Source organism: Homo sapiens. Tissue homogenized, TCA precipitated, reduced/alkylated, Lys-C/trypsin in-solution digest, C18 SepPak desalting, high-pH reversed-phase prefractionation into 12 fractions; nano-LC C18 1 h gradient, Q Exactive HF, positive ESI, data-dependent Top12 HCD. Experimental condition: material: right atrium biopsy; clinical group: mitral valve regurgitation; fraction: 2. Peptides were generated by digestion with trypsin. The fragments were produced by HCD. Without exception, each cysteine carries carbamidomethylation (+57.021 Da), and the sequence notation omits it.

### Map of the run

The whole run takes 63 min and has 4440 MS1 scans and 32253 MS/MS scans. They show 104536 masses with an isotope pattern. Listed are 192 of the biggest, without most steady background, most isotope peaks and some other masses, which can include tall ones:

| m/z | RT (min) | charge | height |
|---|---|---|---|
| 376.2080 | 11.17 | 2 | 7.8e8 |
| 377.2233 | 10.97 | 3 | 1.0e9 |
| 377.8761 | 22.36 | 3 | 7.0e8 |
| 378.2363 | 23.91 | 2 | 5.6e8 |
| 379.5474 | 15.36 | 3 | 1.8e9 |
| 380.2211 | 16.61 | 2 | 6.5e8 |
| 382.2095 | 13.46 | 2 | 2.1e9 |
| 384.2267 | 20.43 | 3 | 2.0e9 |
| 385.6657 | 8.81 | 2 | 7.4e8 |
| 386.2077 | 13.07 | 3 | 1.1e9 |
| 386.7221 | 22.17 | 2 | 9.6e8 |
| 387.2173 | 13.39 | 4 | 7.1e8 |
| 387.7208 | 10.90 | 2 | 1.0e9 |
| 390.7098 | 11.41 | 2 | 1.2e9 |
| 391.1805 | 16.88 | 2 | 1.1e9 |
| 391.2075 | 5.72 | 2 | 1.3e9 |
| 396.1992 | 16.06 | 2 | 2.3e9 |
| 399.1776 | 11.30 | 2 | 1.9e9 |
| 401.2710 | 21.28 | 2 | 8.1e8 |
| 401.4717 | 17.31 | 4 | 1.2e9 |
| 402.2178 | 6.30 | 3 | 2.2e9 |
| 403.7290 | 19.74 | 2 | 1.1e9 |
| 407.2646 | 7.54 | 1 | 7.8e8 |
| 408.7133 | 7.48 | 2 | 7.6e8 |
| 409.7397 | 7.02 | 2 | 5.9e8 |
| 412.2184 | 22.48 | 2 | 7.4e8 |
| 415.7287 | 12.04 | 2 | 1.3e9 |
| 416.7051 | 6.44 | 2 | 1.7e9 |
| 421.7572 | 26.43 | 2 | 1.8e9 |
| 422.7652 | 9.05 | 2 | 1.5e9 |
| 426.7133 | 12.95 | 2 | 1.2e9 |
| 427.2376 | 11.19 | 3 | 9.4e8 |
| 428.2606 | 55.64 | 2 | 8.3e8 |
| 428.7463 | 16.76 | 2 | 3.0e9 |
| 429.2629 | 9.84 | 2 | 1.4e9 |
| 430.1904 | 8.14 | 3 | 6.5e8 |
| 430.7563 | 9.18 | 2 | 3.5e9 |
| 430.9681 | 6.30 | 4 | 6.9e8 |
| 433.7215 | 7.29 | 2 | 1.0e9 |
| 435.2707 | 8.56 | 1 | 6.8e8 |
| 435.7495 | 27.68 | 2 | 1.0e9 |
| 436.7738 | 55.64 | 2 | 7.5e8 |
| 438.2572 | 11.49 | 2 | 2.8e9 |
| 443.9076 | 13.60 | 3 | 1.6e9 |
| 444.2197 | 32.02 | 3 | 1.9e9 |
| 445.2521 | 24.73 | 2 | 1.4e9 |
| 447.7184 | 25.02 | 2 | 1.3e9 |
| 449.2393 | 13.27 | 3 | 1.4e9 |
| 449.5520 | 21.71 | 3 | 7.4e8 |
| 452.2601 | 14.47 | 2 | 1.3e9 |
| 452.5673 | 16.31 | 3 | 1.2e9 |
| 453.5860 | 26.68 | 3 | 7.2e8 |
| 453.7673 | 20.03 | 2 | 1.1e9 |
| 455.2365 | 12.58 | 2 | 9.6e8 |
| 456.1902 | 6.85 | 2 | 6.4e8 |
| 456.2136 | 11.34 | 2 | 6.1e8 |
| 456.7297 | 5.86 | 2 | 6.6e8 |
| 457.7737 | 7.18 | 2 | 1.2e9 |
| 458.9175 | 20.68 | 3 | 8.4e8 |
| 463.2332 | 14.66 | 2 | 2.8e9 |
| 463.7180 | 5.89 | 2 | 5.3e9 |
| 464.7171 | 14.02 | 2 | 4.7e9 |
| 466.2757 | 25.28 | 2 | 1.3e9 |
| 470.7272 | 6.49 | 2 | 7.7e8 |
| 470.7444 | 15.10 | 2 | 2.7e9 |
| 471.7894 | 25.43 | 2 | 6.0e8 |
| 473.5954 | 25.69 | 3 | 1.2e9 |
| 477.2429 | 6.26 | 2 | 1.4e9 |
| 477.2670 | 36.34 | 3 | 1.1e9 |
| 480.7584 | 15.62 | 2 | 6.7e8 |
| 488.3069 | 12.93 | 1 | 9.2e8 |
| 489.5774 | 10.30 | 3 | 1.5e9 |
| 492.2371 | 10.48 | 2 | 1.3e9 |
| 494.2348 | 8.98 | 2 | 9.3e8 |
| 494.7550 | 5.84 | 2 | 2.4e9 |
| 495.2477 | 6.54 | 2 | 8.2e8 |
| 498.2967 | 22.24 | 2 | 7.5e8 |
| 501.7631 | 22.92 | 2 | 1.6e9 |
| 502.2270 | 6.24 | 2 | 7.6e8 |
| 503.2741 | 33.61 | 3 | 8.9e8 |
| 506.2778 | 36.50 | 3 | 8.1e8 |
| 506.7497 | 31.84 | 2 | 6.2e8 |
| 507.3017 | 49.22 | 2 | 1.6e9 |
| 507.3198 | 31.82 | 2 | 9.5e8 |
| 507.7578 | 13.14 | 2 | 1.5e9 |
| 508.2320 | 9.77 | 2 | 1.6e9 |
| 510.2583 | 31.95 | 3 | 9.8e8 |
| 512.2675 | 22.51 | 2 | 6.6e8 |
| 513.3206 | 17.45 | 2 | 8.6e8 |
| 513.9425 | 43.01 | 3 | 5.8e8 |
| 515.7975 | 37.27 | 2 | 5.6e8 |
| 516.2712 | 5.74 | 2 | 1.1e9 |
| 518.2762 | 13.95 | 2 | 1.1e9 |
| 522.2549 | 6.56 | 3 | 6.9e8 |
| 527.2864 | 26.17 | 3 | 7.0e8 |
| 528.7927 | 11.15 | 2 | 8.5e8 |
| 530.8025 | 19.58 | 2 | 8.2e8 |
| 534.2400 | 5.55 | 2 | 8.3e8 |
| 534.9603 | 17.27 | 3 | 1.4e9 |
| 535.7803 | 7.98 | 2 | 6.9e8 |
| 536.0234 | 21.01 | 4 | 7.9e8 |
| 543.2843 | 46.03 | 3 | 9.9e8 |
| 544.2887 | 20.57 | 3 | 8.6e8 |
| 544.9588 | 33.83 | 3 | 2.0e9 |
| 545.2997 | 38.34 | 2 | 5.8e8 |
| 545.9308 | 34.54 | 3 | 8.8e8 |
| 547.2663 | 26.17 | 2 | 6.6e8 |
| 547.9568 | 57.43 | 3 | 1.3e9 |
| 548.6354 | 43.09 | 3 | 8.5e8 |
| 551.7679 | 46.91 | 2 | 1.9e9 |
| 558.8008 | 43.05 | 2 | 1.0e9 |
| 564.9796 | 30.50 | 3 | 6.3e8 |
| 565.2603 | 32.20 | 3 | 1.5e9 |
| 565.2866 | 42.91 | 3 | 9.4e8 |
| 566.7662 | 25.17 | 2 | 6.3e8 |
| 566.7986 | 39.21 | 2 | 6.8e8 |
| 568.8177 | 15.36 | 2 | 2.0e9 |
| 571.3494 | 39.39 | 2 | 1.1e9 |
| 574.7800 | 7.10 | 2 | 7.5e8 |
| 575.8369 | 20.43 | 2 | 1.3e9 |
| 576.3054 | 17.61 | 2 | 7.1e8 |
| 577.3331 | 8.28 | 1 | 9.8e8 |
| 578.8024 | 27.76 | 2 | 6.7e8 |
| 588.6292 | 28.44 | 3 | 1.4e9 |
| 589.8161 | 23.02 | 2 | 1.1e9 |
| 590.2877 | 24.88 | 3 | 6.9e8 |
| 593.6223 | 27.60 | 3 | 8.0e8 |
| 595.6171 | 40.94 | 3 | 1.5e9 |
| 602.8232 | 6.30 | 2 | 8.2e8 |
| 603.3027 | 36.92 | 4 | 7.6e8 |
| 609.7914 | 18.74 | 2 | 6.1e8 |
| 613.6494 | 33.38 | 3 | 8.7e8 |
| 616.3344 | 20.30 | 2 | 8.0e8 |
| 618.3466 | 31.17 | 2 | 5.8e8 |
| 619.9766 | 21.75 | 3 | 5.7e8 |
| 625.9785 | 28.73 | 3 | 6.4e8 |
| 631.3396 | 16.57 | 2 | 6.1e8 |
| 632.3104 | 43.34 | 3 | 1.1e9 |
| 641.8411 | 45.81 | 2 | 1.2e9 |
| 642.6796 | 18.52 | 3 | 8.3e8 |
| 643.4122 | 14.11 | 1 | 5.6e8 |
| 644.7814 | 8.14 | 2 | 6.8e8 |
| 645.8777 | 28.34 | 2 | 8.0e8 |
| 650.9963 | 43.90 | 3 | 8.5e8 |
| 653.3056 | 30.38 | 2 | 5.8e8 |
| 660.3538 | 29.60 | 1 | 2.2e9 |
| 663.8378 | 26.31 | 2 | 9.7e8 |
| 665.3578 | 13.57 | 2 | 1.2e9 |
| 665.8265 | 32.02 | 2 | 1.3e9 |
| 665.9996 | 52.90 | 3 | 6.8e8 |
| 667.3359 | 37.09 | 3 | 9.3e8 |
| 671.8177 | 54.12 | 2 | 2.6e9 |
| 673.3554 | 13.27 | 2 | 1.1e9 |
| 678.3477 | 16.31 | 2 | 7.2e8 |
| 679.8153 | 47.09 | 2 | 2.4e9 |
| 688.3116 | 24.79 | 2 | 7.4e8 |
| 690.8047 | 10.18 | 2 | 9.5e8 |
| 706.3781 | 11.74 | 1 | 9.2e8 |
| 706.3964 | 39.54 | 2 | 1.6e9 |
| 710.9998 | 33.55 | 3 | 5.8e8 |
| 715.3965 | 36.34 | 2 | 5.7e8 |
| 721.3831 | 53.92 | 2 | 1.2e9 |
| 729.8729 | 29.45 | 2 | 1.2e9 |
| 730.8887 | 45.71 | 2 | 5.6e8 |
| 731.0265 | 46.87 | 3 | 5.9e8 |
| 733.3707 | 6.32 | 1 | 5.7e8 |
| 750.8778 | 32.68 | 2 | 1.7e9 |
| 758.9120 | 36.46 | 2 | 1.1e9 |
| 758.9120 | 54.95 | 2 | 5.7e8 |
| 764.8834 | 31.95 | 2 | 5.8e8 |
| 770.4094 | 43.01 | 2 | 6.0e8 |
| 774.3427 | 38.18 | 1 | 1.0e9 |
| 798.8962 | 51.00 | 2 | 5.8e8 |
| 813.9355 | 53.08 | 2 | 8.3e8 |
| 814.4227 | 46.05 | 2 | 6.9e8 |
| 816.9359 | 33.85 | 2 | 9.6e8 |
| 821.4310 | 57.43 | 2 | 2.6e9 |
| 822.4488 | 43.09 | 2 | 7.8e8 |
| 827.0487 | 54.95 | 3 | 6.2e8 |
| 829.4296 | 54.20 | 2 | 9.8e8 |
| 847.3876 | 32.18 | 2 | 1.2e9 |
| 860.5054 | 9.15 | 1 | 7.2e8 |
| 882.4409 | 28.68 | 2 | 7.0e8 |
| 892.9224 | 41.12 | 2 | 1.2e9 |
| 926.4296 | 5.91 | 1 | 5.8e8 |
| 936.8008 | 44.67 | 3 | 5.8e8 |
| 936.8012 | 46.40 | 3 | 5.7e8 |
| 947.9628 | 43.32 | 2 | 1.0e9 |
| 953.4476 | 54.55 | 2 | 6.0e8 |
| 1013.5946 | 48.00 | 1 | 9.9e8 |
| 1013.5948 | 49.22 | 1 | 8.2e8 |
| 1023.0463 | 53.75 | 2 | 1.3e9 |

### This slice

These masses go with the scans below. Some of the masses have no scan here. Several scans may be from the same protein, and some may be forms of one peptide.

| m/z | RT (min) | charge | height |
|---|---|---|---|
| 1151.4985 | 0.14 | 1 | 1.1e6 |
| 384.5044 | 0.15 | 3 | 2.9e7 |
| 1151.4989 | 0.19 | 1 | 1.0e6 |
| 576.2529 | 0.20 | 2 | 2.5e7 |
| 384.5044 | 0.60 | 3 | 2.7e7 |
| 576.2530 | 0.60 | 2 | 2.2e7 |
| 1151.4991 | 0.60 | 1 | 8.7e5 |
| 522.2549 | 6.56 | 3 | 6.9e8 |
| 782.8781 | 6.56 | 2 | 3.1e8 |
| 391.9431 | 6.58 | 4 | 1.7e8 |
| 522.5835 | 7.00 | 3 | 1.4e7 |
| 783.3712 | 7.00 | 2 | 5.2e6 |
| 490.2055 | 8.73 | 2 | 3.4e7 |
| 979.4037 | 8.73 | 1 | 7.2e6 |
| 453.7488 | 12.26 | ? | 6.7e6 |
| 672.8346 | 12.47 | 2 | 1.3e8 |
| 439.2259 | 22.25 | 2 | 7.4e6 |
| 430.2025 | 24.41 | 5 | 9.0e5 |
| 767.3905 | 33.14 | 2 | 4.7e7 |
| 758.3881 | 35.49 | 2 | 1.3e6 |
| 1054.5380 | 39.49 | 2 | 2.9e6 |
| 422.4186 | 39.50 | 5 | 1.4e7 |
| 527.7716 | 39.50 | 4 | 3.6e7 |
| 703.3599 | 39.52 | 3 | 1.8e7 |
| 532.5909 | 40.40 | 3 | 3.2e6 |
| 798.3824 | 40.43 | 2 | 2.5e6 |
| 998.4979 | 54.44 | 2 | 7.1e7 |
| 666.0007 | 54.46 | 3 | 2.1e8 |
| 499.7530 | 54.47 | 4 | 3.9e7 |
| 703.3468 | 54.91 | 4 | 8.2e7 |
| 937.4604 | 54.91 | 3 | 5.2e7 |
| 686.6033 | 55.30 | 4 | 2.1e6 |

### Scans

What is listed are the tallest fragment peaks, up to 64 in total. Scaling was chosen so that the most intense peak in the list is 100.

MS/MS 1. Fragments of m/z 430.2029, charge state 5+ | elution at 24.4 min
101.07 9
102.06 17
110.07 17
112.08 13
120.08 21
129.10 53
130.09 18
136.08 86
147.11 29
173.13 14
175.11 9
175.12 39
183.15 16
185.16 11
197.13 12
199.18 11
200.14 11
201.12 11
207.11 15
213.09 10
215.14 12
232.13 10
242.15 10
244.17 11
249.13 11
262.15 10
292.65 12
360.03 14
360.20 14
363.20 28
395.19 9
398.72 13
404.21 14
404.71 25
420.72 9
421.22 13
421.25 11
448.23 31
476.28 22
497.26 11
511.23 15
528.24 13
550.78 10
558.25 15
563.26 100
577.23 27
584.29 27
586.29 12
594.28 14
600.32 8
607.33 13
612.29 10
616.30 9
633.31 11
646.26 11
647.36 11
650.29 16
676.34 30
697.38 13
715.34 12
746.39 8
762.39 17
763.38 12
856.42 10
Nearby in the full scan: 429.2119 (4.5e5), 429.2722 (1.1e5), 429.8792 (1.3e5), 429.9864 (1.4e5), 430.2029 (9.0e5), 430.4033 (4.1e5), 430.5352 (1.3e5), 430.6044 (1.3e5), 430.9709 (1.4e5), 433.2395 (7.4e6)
Peak labels:
- 175.12: y1
- 577.23: b5
- 584.29: y5
- 404.71: y7-NH3(2+)
- 102.06: Imm-E
- 110.07: Imm-H
- 404.21: y7-H2O(2+)
- 360.20: y3
- 697.38: y6
- 292.65: y5(2+)
- 497.26: y4
- 249.13: y4(2+)
- 101.07: Imm-Q
Best match: KM[Oxidation]EGDLNEM[Oxidation]EIQLSHANR 90%
Source protein: Myosin-6 (MYH6, P13533) (or a close relative)

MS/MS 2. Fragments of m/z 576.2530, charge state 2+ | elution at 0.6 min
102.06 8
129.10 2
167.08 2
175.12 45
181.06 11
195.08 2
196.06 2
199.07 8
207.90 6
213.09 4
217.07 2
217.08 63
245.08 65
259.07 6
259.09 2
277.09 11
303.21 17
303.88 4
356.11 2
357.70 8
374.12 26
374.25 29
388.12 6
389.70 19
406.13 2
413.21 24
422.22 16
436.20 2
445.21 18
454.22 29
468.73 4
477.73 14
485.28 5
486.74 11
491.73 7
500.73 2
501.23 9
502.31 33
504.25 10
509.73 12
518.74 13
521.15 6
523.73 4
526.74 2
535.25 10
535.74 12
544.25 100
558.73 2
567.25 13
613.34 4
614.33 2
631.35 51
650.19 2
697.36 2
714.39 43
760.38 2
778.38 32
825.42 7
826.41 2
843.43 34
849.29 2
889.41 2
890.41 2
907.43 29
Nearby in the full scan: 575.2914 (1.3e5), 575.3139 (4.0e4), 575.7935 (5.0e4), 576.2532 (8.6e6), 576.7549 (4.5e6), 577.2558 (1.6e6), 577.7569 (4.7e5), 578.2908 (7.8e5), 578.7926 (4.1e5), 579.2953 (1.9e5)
Peak labels:
- 544.25: prec-CH4SO(2+)
- 245.08: b2
- 217.08: a2
- 631.35: y5
- 175.12: y1
- 714.39: y6-CH4SO
- 843.43: y7-CH4SO
- 502.31: y4
- 778.38: y6
- 374.25: y3
- 454.22: y7(2+)
- 907.43: y7
- 374.12: b3
- 389.70: y6(2+)
- 445.21: y7-H2O(2+)
- 303.21: y2
- 422.22: y7-CH4SO(2+)
- 567.25: prec-H2O(2+)
- 518.74: y8(2+)
- 509.73: y8-H2O(2+)
- 277.09: internal-EM[Oxidation]
- 486.74: y8-CH4SO(2+)
- 102.06: Imm-E
- 357.70: y6-CH4SO(2+)
- 259.07: internal-EM[Oxidation]-H2O
- 388.12: internal-EEM[Oxidation]-H2O
- 521.15: b4
- 485.28: y4-NH3
- 613.34: y5-H2O
- 614.33: y5-NH3
- 650.19: b5
- 890.41: y7-NH3
- 889.41: y7-H2O
- 356.11: b3-H2O
- 849.29: b7
- 259.09: internal-EE
- 406.13: internal-EEM[Oxidation]
- 760.38: y6-H2O
Best match: DEEM[Oxidation]EQAKR 99%
Source protein: Myosin-6 (MYH6, P13533) (or a close relative)

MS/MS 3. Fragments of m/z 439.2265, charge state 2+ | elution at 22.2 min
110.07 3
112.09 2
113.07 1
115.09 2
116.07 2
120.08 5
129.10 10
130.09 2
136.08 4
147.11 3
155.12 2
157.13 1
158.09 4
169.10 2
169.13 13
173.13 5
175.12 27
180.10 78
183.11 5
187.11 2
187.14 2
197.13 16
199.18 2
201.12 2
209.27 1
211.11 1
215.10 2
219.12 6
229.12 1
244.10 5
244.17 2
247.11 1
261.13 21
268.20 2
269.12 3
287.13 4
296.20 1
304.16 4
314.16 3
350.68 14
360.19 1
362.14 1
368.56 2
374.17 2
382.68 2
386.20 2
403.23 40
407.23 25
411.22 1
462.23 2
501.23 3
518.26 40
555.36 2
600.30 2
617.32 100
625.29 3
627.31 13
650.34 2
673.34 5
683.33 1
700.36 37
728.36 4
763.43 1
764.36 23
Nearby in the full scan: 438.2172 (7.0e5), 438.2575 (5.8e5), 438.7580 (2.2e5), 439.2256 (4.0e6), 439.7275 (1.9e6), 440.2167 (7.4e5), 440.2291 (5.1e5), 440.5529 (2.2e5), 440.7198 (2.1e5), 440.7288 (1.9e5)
Peak labels:
- 617.32: y5
- 403.23: y3
- 518.26: y4
- 700.36: y6-CH4SO
- 175.12: y1
- 407.23: prec-CH4SO(2+)
- 764.36: y6
- 261.13: b2
- 197.13: b2-CH4SO
- 350.68: y6-CH4SO(2+)
- 219.12: internal-M[Oxidation]V-CO
- 304.16: y2
- 287.13: y2-NH3
- 158.09: y1-NH3
- 501.23: y4-NH3
- 112.09: Imm-R-NH3
- 382.68: y6(2+)
- 215.10: internal-VD
- 386.20: y3-NH3
- 201.12: internal-VE-CO
- 600.30: y5-NH3
- 374.17: y6-NH3(2+)
- 187.11: internal-VD-CO
- 296.20: b3-CH4SO
- 360.19: b3
- 411.22: b4-CH4SO
- 362.14: internal-M[Oxidation]VD
- 247.11: internal-M[Oxidation]V
- 229.12: internal-VE
- 211.11: internal-VE-H2O
Best match: LM[Oxidation]VDVER 99%
Source protein: Myosin-6 (MYH6, P13533) (or a close relative)

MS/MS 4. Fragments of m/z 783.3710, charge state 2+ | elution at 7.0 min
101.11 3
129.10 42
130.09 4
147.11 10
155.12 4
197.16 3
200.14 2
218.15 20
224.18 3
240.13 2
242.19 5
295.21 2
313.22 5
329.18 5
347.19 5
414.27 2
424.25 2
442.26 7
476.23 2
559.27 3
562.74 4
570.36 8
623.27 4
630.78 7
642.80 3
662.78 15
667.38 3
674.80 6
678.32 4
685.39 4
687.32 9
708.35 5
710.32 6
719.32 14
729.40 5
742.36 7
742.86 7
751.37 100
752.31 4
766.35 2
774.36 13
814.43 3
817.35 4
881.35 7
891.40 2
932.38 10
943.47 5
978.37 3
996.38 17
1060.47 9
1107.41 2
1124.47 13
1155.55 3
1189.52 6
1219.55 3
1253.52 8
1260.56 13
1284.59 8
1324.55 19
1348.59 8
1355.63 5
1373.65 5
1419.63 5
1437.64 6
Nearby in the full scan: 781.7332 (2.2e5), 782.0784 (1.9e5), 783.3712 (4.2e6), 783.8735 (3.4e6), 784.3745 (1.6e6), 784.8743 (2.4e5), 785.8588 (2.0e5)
Peak labels:
- 751.37: prec-CH4SO(2+)
- 129.10: y1-H2O
- 218.15: y2
- 1324.55: y11
- 996.38: y8
- 662.78: y11(2+)
- 719.32: y12(2+)
- 774.36: prec-H2O(2+)
- 1260.56: y11-CH4SO
- 1124.47: y9
- 147.11: y1
- 932.38: y8-CH4SO
- 687.32: y12-CH4SO(2+)
- 1060.47: y9-CH4SO
- 1253.52: y10
- 1348.59: b11
- 1284.59: b11-CH4SO
- 570.36: b5
- 442.26: b4
- 881.35: y7
- 630.78: y11-CH4SO(2+)
- 1437.64: y12
- 710.32: b12(2+)
- 674.80: b11(2+)
- 1189.52: y10-CH4SO
- 313.22: b3
- 1419.63: b12
- 1355.63: b12-CH4SO
- 1373.65: y12-CH4SO
- 329.18: y3-H2O
- 943.47: b8
- 347.19: y3
- 242.19: b2
- 130.09: y1-NH3
- 685.39: b6
- 817.35: y7-CH4SO
- 562.74: y9(2+)
- 752.31: y6
- 623.27: y5
- 1155.55: b10-CH4SO
- 814.43: b7
- 667.38: b6-H2O
- 101.11: a1
- 1219.55: b10
- 978.37: y8-H2O
- 559.27: y5-CH4SO
- 224.18: b2-H2O
- 295.21: b3-H2O
- 476.23: y4
- 424.25: b4-H2O
- 414.27: a4
- 200.14: y2-H2O
Best match: KLAEKDEEM[Oxidation]EQ[Deamidated]AK 99%
Source protein: Myosin-6 (MYH6, P13533) (or a close relative)

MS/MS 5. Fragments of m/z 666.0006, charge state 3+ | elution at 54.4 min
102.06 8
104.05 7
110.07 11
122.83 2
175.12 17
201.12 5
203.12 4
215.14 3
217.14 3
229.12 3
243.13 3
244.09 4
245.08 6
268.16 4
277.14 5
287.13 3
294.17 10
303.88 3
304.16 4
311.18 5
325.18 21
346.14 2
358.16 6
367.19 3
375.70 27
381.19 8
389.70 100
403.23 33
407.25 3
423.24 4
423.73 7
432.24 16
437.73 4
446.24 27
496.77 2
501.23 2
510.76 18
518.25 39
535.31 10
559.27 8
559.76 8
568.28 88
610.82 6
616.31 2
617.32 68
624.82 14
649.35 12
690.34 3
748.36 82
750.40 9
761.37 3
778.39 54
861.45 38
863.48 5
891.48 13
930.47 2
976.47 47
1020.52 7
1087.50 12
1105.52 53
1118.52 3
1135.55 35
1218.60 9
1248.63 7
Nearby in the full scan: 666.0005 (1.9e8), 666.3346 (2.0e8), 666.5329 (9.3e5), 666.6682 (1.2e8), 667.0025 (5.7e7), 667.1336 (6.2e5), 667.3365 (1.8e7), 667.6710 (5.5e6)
Relative to scan 3, this peptide measures about 1118.54 Da heavier. Shared peaks include scan 3's y1, y2, y3, y4 and y5.
Peak labels:
- 389.70: b6(2+)
- 568.28: b9(2+)
- 748.36: y6
- 617.32: y5
- 778.39: b6
- 1105.52: y9
- 976.47: y8
- 518.25: y4
- 861.45: y7
- 1135.55: b9
- 403.23: y3
- 446.24: b7(2+)
- 325.18: b5(2+)
- 510.76: b8(2+)
- 175.12: y1
- 624.82: b10(2+)
- 891.48: b7
- 649.35: b5
- 1087.50: y9-H2O
- 110.07: Imm-H
- 535.31: b4
- 294.17: b2
- 750.40: a6
- 1218.60: y10
- 381.19: b6-NH3(2+)
- 559.76: b9-NH3(2+)
- 102.06: Imm-E
- 559.27: b9-H2O(2+)
- 1248.63: b10
- 1020.52: b8
- 104.05: Imm-M
- 245.08: internal-ED
- 358.16: internal-IED
- 863.48: a7
- 277.14: b2-NH3
- 201.12: internal-DL-CO
- 437.73: b7-NH3(2+)
- 304.16: y2
- 268.16: b4(2+)
- 244.09: internal-NE
- 287.13: y2-NH3
- 1118.52: b9-NH3
- 229.12: internal-DL
- 407.25: b3
- 243.13: internal-EI
- 690.34: b11(2+)
- 215.14: internal-EI-CO
- 761.37: b6-NH3
- 616.31: b10-NH3(2+)
- 346.14: internal-MVD
- 501.23: y4-NH3
Best match: HRLQNEIEDLMVDVER 99%
Source protein: Myosin-6 (MYH6, P13533) (or a close relative)

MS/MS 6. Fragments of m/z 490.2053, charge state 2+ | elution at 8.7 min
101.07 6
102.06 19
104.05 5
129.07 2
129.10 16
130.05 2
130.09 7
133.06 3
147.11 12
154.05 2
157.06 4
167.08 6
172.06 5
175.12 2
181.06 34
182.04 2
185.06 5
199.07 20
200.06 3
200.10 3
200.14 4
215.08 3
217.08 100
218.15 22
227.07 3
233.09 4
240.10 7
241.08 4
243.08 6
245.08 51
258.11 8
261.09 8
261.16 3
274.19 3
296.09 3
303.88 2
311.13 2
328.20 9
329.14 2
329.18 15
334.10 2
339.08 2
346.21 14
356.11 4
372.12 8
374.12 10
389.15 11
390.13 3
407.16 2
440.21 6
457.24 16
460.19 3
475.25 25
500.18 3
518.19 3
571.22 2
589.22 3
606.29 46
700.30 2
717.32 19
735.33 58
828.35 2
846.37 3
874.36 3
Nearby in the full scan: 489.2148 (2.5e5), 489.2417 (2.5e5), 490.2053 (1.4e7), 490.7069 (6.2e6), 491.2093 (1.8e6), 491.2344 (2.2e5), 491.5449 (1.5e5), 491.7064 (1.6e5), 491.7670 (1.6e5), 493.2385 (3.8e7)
Compared with scan 2, the neutral mass is about 172.10 Da lighter. The peaks in common include scan 2's b2 and b3. Moved by the same mass: that scan's y6 to 606.29 (y5 here), y7 to 735.33 (y6 here).
Peak labels:
- 217.08: a2
- 735.33: y6
- 245.08: b2
- 606.29: y5
- 475.25: y4
- 218.15: y2
- 717.32: y6-H2O
- 102.06: Imm-E
- 457.24: y4-H2O
- 129.10: y1-H2O
- 329.18: y3-NH3
- 346.21: y3
- 147.11: y1
- 389.15: internal-MEQ
- 374.12: b3
- 328.20: y3-H2O
- 261.09: internal-EM
- 258.11: internal-EQ
- 130.09: y1-NH3
- 240.10: internal-EQ-H2O
- 101.07: Imm-Q
- 243.08: internal-EM-H2O
- 104.05: Imm-M
- 233.09: internal-EM-CO
- 356.11: b3-H2O
- 200.14: y2-H2O
- 846.37: y7-H2O
- 460.19: internal-MEQA
- 518.19: internal-EMEQ
- 227.07: b2-H2O
- 200.10: internal-QA
- 311.13: internal-EQA-H2O
- 329.14: internal-EQA
Best match: DEEMEQAK 99%
Source protein: Myosin-6 (MYH6, P13533) (or a close relative)

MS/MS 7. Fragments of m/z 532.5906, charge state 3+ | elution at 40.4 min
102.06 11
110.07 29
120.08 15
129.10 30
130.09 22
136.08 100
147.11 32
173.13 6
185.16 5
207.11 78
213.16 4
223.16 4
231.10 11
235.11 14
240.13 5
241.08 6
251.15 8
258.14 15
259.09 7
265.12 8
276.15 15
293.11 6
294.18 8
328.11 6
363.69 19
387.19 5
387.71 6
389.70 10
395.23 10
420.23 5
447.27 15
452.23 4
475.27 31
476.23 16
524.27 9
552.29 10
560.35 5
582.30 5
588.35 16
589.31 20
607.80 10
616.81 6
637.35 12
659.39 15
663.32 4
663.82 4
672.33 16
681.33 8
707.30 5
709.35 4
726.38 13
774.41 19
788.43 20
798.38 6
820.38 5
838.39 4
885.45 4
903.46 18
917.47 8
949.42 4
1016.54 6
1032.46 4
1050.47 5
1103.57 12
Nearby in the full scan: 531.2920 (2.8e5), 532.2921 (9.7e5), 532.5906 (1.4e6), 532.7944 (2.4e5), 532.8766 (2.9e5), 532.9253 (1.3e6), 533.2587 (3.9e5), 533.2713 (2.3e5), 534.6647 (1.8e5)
Peak labels:
- 136.08: Imm-Y
- 207.11: a2
- 147.11: y1
- 129.10: y1-H2O
- 110.07: Imm-H
- 130.09: y1-NH3
- 774.41: y6
- 903.46: y7
- 672.33: y11-H2O(2+)
- 120.08: Imm-F
- 235.11: b2
- 1103.57: y9
- 637.35: y5
- 231.10: internal-ET
- 102.06: Imm-E
- 552.29: y9(2+)
- 607.80: y10-H2O(2+)
- 395.23: y3
- 524.27: y4
- 294.18: y2
- 681.33: y11(2+)
- 251.15: internal-HL
- 265.12: internal-YE-CO
- 259.09: internal-EE
- 241.08: internal-EE-H2O
- 293.11: internal-YE
- 616.81: y10(2+)
- 1016.54: y8
- 387.71: y6(2+)
- 452.23: y7(2+)
- 223.16: internal-HL-CO
- 885.45: y7-H2O
Best match: AYEESLEHLETFK 99%
Source protein: Myosin-6 (MYH6, P13533) (or a close relative)

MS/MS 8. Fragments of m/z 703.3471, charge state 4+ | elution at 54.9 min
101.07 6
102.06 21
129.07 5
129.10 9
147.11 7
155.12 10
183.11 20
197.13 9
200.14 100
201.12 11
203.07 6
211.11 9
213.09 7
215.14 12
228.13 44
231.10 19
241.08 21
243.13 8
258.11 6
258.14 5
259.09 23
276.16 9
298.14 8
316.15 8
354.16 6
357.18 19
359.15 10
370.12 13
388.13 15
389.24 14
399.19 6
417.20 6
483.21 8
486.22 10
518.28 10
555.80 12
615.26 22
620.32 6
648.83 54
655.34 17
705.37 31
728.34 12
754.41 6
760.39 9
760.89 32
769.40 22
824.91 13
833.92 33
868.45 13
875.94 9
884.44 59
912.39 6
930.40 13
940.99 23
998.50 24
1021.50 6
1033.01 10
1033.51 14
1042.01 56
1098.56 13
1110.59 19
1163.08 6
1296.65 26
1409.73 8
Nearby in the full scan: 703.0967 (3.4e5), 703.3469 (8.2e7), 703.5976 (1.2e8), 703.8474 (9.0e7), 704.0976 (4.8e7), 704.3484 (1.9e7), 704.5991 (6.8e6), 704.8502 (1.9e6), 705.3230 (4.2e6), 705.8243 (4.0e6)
Peak labels:
- 200.14: a2
- 884.44: y16(2+)
- 1042.01: y19(2+)
- 648.83: y12(2+)
- 228.13: b2
- 833.92: y15(2+)
- 760.89: y14-NH3(2+)
- 705.37: y13(2+)
- 1296.65: y12
- 998.50: y18(2+)
- 940.99: y17(2+)
- 259.09: internal-Q[Deamidated]E
- 769.40: y14(2+)
- 615.26: b5
- 102.06: Imm-E
- 241.08: internal-Q[Deamidated]E-H2O
- 183.11: internal-IS-H2O
- 231.10: internal-TE
- 357.18: b3
- 1110.59: y10
- 655.34: y5
- 388.13: internal-Q[Deamidated]EE
- 1033.51: y19-NH3(2+)
- 389.24: y3
- 824.91: y15-H2O(2+)
- 1098.56: y20(2+)
- 930.40: b8
- 868.45: y7
- 370.12: internal-Q[Deamidated]EE-H2O
- 555.80: y10(2+)
- 215.14: internal-LT
- 728.34: b6
- 201.12: internal-IS
- 518.28: y4
- 486.22: b4
- 1033.01: y19-H2O(2+)
- 359.15: internal-TEQ
- 760.39: y14-H2O(2+)
- 276.16: y2
- 197.13: internal-LT-H2O
- 875.94: y16-NH3(2+)
- 129.10: y1-H2O
- 211.11: b2-NH3
- 1409.73: y13
- 243.13: internal-LQ[Deamidated]
- 298.14: internal-ISD-H2O
- 316.15: internal-ISD
- 213.09: internal-TE-H2O
- 147.11: y1
- 101.07: Imm-Q
- 1163.08: y21(2+)
- 912.39: b8-H2O
- 203.07: internal-SD
- 258.11: internal-EQ
- 620.32: y11(2+)
- 754.41: y6
- 417.20: internal-SDLT
- 258.14: y2-H2O
Best match: NLQ[Deamidated]EEISDLTEQLGEGGKNVHELEK 98%
Source protein: Myosin-6 (MYH6, P13533)

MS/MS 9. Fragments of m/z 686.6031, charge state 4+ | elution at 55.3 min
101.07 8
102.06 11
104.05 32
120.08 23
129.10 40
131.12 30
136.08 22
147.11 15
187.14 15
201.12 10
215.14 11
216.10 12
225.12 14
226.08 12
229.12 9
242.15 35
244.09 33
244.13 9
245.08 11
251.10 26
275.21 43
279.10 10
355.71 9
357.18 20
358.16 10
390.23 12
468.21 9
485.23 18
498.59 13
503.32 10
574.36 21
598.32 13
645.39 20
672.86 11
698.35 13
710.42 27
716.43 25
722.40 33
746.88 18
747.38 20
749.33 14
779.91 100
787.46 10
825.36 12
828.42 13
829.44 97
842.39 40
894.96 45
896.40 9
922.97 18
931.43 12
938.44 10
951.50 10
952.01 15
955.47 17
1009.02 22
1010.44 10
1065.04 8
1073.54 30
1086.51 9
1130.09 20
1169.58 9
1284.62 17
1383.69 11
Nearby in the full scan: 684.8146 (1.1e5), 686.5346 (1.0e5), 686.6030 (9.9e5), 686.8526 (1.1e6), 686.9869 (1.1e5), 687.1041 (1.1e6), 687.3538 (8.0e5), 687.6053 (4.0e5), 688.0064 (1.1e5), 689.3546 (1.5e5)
Peak labels:
- 779.91: y15(2+)
- 829.44: y16(2+)
- 894.96: y17(2+)
- 275.21: y2
- 129.10: y1-H2O
- 842.39: b7
- 242.15: b2
- 722.40: y14(2+)
- 244.09: internal-NE
- 104.05: Imm-M
- 1073.54: y20(2+)
- 716.43: y7
- 1009.02: y19(2+)
- 574.36: y5
- 357.18: internal-NEI
- 1130.09: y21(2+)
- 645.39: y6
- 485.23: b4
- 955.47: b8
- 147.11: y1
- 952.01: y18(2+) 13C
- 225.12: b2-NH3
- 598.32: b5
- 825.36: b7-NH3
- 216.10: internal-NE-CO
- 390.23: y3
- 226.08: internal-NE-H2O
- 672.86: y13(2+)
- 102.06: Imm-E
- 245.08: internal-ED
- 503.32: y4
- 358.16: internal-IED
- 951.50: y18(2+)
- 201.12: internal-DL-CO
- 787.46: y8
- 938.44: b8-NH3
- 229.12: internal-DL
- 468.21: b4-NH3
- 244.13: internal-DK
- 1086.51: b9
- 1065.04: y20-NH3(2+)
- 101.07: Imm-Q
Best match: LQNEIEDLMVDVERSNAAAAALDKK 99%
Source protein: Myosin-6 (MYH6, P13533) (or a close relative)

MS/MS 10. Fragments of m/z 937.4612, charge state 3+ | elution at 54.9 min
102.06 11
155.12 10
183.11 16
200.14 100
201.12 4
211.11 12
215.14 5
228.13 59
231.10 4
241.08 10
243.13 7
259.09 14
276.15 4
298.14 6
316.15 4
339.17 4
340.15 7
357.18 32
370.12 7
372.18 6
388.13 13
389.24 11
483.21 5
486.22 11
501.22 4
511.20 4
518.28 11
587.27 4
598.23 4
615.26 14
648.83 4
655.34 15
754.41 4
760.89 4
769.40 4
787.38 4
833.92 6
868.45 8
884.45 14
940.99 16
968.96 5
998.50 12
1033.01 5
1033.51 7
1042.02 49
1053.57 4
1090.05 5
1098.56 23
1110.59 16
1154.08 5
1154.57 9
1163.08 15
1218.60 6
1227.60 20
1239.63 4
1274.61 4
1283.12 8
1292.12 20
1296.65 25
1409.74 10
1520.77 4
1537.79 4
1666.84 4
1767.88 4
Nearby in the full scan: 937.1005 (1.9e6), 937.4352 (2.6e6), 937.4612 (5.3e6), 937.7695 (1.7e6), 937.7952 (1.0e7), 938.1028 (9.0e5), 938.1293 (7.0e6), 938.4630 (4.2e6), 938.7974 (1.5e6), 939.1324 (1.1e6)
The same neutral mass as scan 8, in a different charge state and at about the same time. Recurring here: scan 8's y14(2+), y15(2+), y16(2+), y17(2+), y18(2+), y19(2+), y20(2+) and y21(2+).
Peak labels:
- 200.14: a2
- 228.13: b2
- 1042.02: y19(2+)
- 357.18: b3
- 1296.65: y12
- 1098.56: y20(2+)
- 1227.60: y22(2+)
- 1292.12: y23(2+)
- 183.11: internal-IS-H2O
- 940.99: y17(2+)
- 1110.59: y10
- 655.34: y5
- 1163.08: y21(2+)
- 884.45: y16(2+)
- 259.09: internal-Q[Deamidated]E
- 615.26: b5
- 388.13: internal-Q[Deamidated]EE
- 998.50: y18(2+)
- 211.11: b2-NH3
- 102.06: Imm-E
- 518.28: y4
- 389.24: y3
- 486.22: b4
- 1409.74: y13
- 241.08: internal-Q[Deamidated]E-H2O
- 1154.57: y21-NH3(2+)
- 1283.12: y23-H2O(2+)
- 868.45: y7
- 370.12: internal-Q[Deamidated]EE-H2O
- 1033.51: y19-NH3(2+)
- 243.13: internal-LQ[Deamidated]
- 340.15: b3-NH3
- 1218.60: y22-H2O(2+)
- 298.14: internal-ISD-H2O
- 833.92: y15(2+)
- 372.18: internal-LQ[Deamidated]E
- 215.14: internal-LT
- 1090.05: y20-NH3(2+)
- 1033.01: y19-H2O(2+)
- 1154.08: y21-H2O(2+)
- 201.12: internal-IS
- 231.10: internal-TE
- 1239.63: y11
- 754.41: y6
- 769.40: y14(2+)
- 501.22: internal-LQ[Deamidated]EE
- 316.15: internal-ISD
- 648.83: y12(2+)
- 1666.84: y15
- 1520.77: y14-NH3
- 598.23: b5-NH3
- 1537.79: y14
- 760.89: y14-NH3(2+)
- 1053.57: y9
- 339.17: b3-H2O
- 587.27: a5
- 276.15: y2
- 1767.88: y16
Best match: NLQ[Deamidated]EEISDLTEQLGEGGKNVHELEK 99%
Source protein: Myosin-6 (MYH6, P13533)

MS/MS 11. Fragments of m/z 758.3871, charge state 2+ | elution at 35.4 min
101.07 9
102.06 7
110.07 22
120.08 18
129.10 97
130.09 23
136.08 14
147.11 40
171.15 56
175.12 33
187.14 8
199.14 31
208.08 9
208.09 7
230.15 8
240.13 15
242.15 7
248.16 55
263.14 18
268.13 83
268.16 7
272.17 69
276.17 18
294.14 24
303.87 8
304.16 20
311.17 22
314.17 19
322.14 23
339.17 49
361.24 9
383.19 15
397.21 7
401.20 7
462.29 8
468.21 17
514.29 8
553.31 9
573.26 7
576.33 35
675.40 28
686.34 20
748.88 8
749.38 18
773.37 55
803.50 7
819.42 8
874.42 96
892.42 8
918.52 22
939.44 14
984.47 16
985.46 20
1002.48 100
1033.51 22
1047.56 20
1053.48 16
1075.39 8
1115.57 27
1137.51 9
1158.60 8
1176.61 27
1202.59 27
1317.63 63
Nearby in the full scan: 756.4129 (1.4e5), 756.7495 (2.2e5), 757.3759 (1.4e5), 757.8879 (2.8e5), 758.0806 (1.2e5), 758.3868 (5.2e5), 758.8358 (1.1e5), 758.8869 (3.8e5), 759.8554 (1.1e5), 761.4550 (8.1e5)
Peak labels:
- 1002.48: y9
- 874.42: y8
- 1317.63: y12
- 171.15: a2
- 773.37: y7
- 175.12: y1
- 199.14: b2
- 1202.59: y11
- 1115.57: y10
- 985.46: y9-NH3
- 686.34: y6
- 314.17: b3
- 276.17: y2
- 749.38: prec-H2O(2+)
- 984.47: y9-H2O
- 383.19: b4-H2O
- 101.07: Imm-Q
- 514.29: b5
- 573.26: y5
- 401.20: b4
- 242.15: internal-LQ
- 102.06: Imm-E
Best match: VVDSLQTSLD[Dehydrated]AETR 70%; else VVDSLQTSLDAE[Dehydrated]TR 15%; else something unlisted 15%
Source protein: Myosin-6 (MYH6, P13533) (or a close relative)

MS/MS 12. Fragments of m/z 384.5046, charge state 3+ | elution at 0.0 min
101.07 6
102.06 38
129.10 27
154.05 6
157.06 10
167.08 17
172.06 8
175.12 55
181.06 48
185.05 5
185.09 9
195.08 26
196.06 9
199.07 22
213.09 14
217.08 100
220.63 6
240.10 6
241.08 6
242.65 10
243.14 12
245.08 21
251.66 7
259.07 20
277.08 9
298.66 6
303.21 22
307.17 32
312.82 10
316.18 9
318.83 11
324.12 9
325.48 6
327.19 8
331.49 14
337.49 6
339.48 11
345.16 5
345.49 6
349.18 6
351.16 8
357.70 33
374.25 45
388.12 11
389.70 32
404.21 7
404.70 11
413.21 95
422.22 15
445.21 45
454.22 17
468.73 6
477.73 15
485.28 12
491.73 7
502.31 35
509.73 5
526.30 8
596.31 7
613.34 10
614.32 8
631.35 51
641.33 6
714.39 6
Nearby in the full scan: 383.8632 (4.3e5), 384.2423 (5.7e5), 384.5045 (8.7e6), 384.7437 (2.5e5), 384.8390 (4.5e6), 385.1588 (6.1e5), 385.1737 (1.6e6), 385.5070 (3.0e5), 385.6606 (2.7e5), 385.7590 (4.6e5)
Same neutral mass as scan 2, at another charge. Recurring here: that scan's b2, y1, y2, y3, y4, y5, y6(2+) and y7(2+).
Peak labels:
- 217.08: a2
- 175.12: y1
- 631.35: y5
- 374.25: y3
- 445.21: y7-H2O(2+)
- 102.06: Imm-E
- 502.31: y4
- 357.70: y6-CH4SO(2+)
- 389.70: y6(2+)
- 307.17: y5-H2O(2+)
- 303.21: y2
- 245.08: b2
- 259.07: internal-EM[Oxidation]-H2O
- 454.22: y7(2+)
- 422.22: y7-CH4SO(2+)
- 485.28: y4-NH3
- 243.14: y4-NH3(2+)
- 613.34: y5-H2O
- 316.18: y5(2+)
- 277.08: internal-EM[Oxidation]
- 614.32: y5-NH3
- 251.66: y4(2+)
- 714.39: y6-CH4SO
- 101.07: Imm-Q
- 509.73: y8-H2O(2+)
Best match: DEEM[Oxidation]EQAKR 99%
Source protein: Myosin-6 (MYH6, P13533) (or a close relative)

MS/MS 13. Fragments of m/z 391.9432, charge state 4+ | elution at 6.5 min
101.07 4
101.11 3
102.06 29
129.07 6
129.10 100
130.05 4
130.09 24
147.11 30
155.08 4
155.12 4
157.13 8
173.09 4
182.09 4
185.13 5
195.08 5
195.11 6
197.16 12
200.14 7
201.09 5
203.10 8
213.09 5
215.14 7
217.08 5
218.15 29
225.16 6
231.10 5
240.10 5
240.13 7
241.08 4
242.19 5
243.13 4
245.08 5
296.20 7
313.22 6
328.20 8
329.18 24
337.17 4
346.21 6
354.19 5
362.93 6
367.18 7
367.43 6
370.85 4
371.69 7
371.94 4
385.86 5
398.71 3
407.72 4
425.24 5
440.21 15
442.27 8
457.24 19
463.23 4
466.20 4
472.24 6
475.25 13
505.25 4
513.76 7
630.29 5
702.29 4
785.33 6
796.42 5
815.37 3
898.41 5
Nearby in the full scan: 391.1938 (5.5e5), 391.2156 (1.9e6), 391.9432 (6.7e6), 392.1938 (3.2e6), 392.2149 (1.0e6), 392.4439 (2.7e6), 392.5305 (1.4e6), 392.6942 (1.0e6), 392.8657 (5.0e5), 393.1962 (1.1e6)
Relative to scan 4, this peptide measures about 0.98 Da lighter. Recurring here: that scan's b2, b3, b4, y1 and y2. Moved by the same mass: that scan's y3 to 346.21, y4 to 475.25.
Peak labels:
- 129.10: y1-H2O
- 147.11: y1
- 102.06: Imm-E
- 218.15: y2
- 329.18: y3-NH3
- 130.09: y1-NH3
- 457.24: y4-H2O
- 475.25: y4
- 328.20: y3-H2O
- 442.27: b4
- 296.20: b3-NH3
- 200.14: y2-H2O
- 225.16: b2-NH3
- 313.22: b3
- 346.21: y3
- 472.24: b8(2+)
- 242.19: b2
- 425.24: b4-NH3
- 796.42: b7-H2O
- 407.72: b7(2+)
- 463.23: b8-H2O(2+)
- 101.07: Imm-Q
- 398.71: b7-H2O(2+)
- 101.11: a1
Best match: KLAEKDEEM[Oxidation]EQAK 99%
Source protein: Myosin-6 (MYH6, P13533) (or a close relative)

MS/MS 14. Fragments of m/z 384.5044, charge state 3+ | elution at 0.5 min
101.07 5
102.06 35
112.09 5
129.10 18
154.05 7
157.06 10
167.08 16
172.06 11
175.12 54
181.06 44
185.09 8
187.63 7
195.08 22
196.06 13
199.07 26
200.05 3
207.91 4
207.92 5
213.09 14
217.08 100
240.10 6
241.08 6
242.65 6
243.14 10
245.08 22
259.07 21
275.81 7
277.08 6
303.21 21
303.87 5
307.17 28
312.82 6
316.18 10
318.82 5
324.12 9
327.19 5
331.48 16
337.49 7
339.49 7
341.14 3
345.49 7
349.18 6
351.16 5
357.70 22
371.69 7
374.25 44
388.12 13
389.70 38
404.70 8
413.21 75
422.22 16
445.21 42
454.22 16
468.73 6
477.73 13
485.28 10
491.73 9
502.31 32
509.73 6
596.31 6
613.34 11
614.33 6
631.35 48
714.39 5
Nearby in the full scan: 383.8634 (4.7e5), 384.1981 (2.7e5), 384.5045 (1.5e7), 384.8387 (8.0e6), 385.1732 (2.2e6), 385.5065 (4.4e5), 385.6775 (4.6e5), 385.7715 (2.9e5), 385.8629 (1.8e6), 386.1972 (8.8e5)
Same neutral mass as scan 2, at another charge and at about the same time. Shared peaks include scan 2's b2, y1, y2, y3, y4, y5, y6(2+) and y7(2+).
Peak labels:
- 217.08: a2
- 175.12: y1
- 631.35: y5
- 374.25: y3
- 445.21: y7-H2O(2+)
- 389.70: y6(2+)
- 102.06: Imm-E
- 502.31: y4
- 307.17: y5-H2O(2+)
- 245.08: b2
- 357.70: y6-CH4SO(2+)
- 303.21: y2
- 259.07: internal-EM[Oxidation]-H2O
- 422.22: y7-CH4SO(2+)
- 454.22: y7(2+)
- 613.34: y5-H2O
- 316.18: y5(2+)
- 485.28: y4-NH3
- 243.14: y4-NH3(2+)
- 187.63: y3(2+)
- 277.08: internal-EM[Oxidation]
- 614.33: y5-NH3
- 509.73: y8-H2O(2+)
- 714.39: y6-CH4SO
- 112.09: Imm-R-NH3
- 101.07: Imm-Q
Best match: DEEM[Oxidation]EQAKR 99%
Source protein: Myosin-6 (MYH6, P13533) (or a close relative)

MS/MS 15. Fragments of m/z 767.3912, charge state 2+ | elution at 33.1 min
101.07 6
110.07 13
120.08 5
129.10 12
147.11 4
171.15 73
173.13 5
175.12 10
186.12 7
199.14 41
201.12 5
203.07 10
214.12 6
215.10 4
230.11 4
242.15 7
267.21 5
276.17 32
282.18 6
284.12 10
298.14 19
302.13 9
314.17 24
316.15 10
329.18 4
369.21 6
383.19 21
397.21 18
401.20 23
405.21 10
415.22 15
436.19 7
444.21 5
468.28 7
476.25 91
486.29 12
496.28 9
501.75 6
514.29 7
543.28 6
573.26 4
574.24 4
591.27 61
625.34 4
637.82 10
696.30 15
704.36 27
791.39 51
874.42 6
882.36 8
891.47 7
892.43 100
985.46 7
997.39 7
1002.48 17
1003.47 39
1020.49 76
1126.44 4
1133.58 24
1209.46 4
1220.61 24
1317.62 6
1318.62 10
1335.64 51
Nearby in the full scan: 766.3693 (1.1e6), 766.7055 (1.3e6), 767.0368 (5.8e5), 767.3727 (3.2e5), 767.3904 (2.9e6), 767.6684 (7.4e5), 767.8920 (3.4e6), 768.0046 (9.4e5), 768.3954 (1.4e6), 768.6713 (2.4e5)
Peak labels:
- 892.43: y8
- 476.25: y4
- 1020.49: y9
- 171.15: a2
- 591.27: y5
- 1335.64: y12
- 791.39: y7
- 199.14: b2
- 1003.47: y9-NH3
- 276.17: y2
- 704.36: y6
- 1133.58: y10
- 1220.61: y11
- 314.17: b3
- 401.20: b4
- 383.19: b4-H2O
- 298.14: internal-DSL-H2O
- 1002.48: y9-H2O
- 415.22: internal-VDSL
- 486.29: a5
- 175.12: y1
- 203.07: internal-DS
- 405.21: y3
- 1318.62: y12-NH3
- 284.12: internal-VDS-H2O
- 316.15: internal-DSL
- 302.13: internal-VDS
- 496.28: b5-H2O
- 514.29: b5
- 242.15: internal-LQ
- 874.42: y8-H2O
- 1317.62: y12-H2O
- 101.07: Imm-Q
- 501.75: y9-H2O(2+)
- 201.12: internal-SL
- 173.13: internal-SL-CO
- 444.21: internal-DSLQ
- 574.24: y5-NH3
- 329.18: internal-SLQ
- 573.26: y5-H2O
- 230.11: internal-QT
- 215.10: internal-VD
Best match: VVDSLQTSLDAETR 99%
Source protein: Myosin-6 (MYH6, P13533) (or a close relative)
Likely also present: KPFGNSLFHM[Oxidation]EDGEPYCEK, 3+, precursor 767.67. Ions: y1 147.11, y3 436.19, y5 696.30, y7 882.36, b8 891.47, y8 997.39, y9 1126.44

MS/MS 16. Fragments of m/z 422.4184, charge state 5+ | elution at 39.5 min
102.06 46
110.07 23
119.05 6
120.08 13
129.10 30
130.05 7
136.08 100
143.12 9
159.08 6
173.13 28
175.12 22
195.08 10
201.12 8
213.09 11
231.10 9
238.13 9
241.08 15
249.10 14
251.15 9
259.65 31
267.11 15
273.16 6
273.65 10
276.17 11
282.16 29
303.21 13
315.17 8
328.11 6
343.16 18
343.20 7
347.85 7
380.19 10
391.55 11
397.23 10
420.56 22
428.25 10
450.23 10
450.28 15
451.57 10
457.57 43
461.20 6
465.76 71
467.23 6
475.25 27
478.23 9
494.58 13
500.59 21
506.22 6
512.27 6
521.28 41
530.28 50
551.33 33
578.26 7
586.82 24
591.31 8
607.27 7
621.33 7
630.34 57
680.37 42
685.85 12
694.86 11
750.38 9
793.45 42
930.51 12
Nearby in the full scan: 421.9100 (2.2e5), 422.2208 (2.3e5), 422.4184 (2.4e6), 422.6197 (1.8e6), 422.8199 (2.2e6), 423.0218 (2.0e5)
Peak labels:
- 136.08: Imm-Y
- 465.76: y7(2+)
- 630.34: y10(2+)
- 530.28: y8(2+)
- 102.06: Imm-E
- 680.37: y5
- 793.45: y6
- 521.28: y8-H2O(2+)
- 551.33: y4
- 173.13: internal-SL-CO
- 586.82: y9(2+)
- 110.07: Imm-H
- 420.56: y10(3+)
- 175.12: y1
- 450.28: y3
- 267.11: internal-EH
- 249.10: internal-EH-H2O
- 303.21: y2
- 120.08: Imm-F
- 685.85: y11-H2O(2+)
- 930.51: y7
- 276.17: y4(2+)
- 391.55: y9(3+)
- 213.09: internal-ET-H2O
- 694.86: y11(2+)
- 428.25: b4
- 380.19: internal-LEH
- 397.23: y6(2+)
- 750.38: y12-H2O(2+)
- 251.15: internal-HL
- 231.10: internal-ET
- 478.23: internal-KN[Deamidated]AY
- 315.17: internal-KN[Deamidated]A
- 591.31: b5
- 201.12: internal-SL
- 621.33: y10-H2O(2+)
- 467.23: internal-SLEH
Best match: LKN[Deamidated]AYEESLEHLETFKR 95%
Source protein: Myosin-6 (MYH6, P13533) (or a close relative)

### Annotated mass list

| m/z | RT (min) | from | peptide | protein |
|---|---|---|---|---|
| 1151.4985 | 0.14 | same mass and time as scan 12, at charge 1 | DEEM[Oxidation]EQAKR | MYH6 (or a close relative) |
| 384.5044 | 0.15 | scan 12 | DEEM[Oxidation]EQAKR | MYH6 (or a close relative) |
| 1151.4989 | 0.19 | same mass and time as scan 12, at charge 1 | DEEM[Oxidation]EQAKR | MYH6 (or a close relative) |
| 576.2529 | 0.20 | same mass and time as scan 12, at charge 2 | DEEM[Oxidation]EQAKR | MYH6 (or a close relative) |
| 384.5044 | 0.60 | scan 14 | DEEM[Oxidation]EQAKR | MYH6 (or a close relative) |
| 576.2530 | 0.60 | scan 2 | DEEM[Oxidation]EQAKR | MYH6 (or a close relative) |
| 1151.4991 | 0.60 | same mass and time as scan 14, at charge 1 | DEEM[Oxidation]EQAKR | MYH6 (or a close relative) |
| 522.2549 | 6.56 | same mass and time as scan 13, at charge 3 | KLAEKDEEM[Oxidation]EQAK | MYH6 (or a close relative) |
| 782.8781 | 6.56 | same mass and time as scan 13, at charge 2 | KLAEKDEEM[Oxidation]EQAK | MYH6 (or a close relative) |
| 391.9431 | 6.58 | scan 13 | KLAEKDEEM[Oxidation]EQAK | MYH6 (or a close relative) |
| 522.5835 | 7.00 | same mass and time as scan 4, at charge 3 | KLAEKDEEM[Oxidation]EQ[Deamidated]AK | MYH6 (or a close relative) |
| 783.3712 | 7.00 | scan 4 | KLAEKDEEM[Oxidation]EQ[Deamidated]AK | MYH6 (or a close relative) |
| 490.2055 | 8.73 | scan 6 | DEEMEQAK | MYH6 (or a close relative) |
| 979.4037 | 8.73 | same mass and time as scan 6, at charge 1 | DEEMEQAK | MYH6 (or a close relative) |
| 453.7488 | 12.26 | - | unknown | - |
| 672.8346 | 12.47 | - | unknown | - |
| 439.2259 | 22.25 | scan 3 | LM[Oxidation]VDVER | MYH6 (or a close relative) |
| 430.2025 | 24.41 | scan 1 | KM[Oxidation]EGDLNEM[Oxidation]EIQLSHANR | MYH6 (or a close relative) |
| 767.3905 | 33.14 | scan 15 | VVDSLQTSLDAETR | MYH6 (or a close relative) |
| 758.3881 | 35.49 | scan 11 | VVDSLQTSLD[Dehydrated]AETR (site uncertain) | MYH6 (or a close relative) |
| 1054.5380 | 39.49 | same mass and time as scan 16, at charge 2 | LKN[Deamidated]AYEESLEHLETFKR | MYH6 (or a close relative) |
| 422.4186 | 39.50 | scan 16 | LKN[Deamidated]AYEESLEHLETFKR | MYH6 (or a close relative) |
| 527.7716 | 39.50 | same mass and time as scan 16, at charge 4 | LKN[Deamidated]AYEESLEHLETFKR | MYH6 (or a close relative) |
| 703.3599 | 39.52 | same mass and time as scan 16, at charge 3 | LKN[Deamidated]AYEESLEHLETFKR | MYH6 (or a close relative) |
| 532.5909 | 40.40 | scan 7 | AYEESLEHLETFK | MYH6 (or a close relative) |
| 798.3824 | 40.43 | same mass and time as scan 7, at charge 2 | AYEESLEHLETFK | MYH6 (or a close relative) |
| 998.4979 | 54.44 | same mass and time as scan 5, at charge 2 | HRLQNEIEDLMVDVER | MYH6 (or a close relative) |
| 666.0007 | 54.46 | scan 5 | HRLQNEIEDLMVDVER | MYH6 (or a close relative) |
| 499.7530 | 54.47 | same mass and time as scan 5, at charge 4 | HRLQNEIEDLMVDVER | MYH6 (or a close relative) |
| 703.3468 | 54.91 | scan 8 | NLQ[Deamidated]EEISDLTEQLGEGGKNVHELEK | MYH6 |
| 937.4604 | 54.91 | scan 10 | NLQ[Deamidated]EEISDLTEQLGEGGKNVHELEK | MYH6 |
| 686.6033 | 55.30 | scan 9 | LQNEIEDLMVDVERSNAAAAALDKK | MYH6 (or a close relative) |

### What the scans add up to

- Scans 1, 2, 3, 4, 5, 6, 7, 8, 9, 10, 11, 12, 13, 14, 15 and 16: 11 peptides of Myosin-6 (MYH6, P13533). These scans cover residues 1421-1447, 1486-1502, 1506-1530, 1577-1590, 1595-1608 and 1619-1636 of its 1939 residues. 10 of the peptides could also come from a close relative.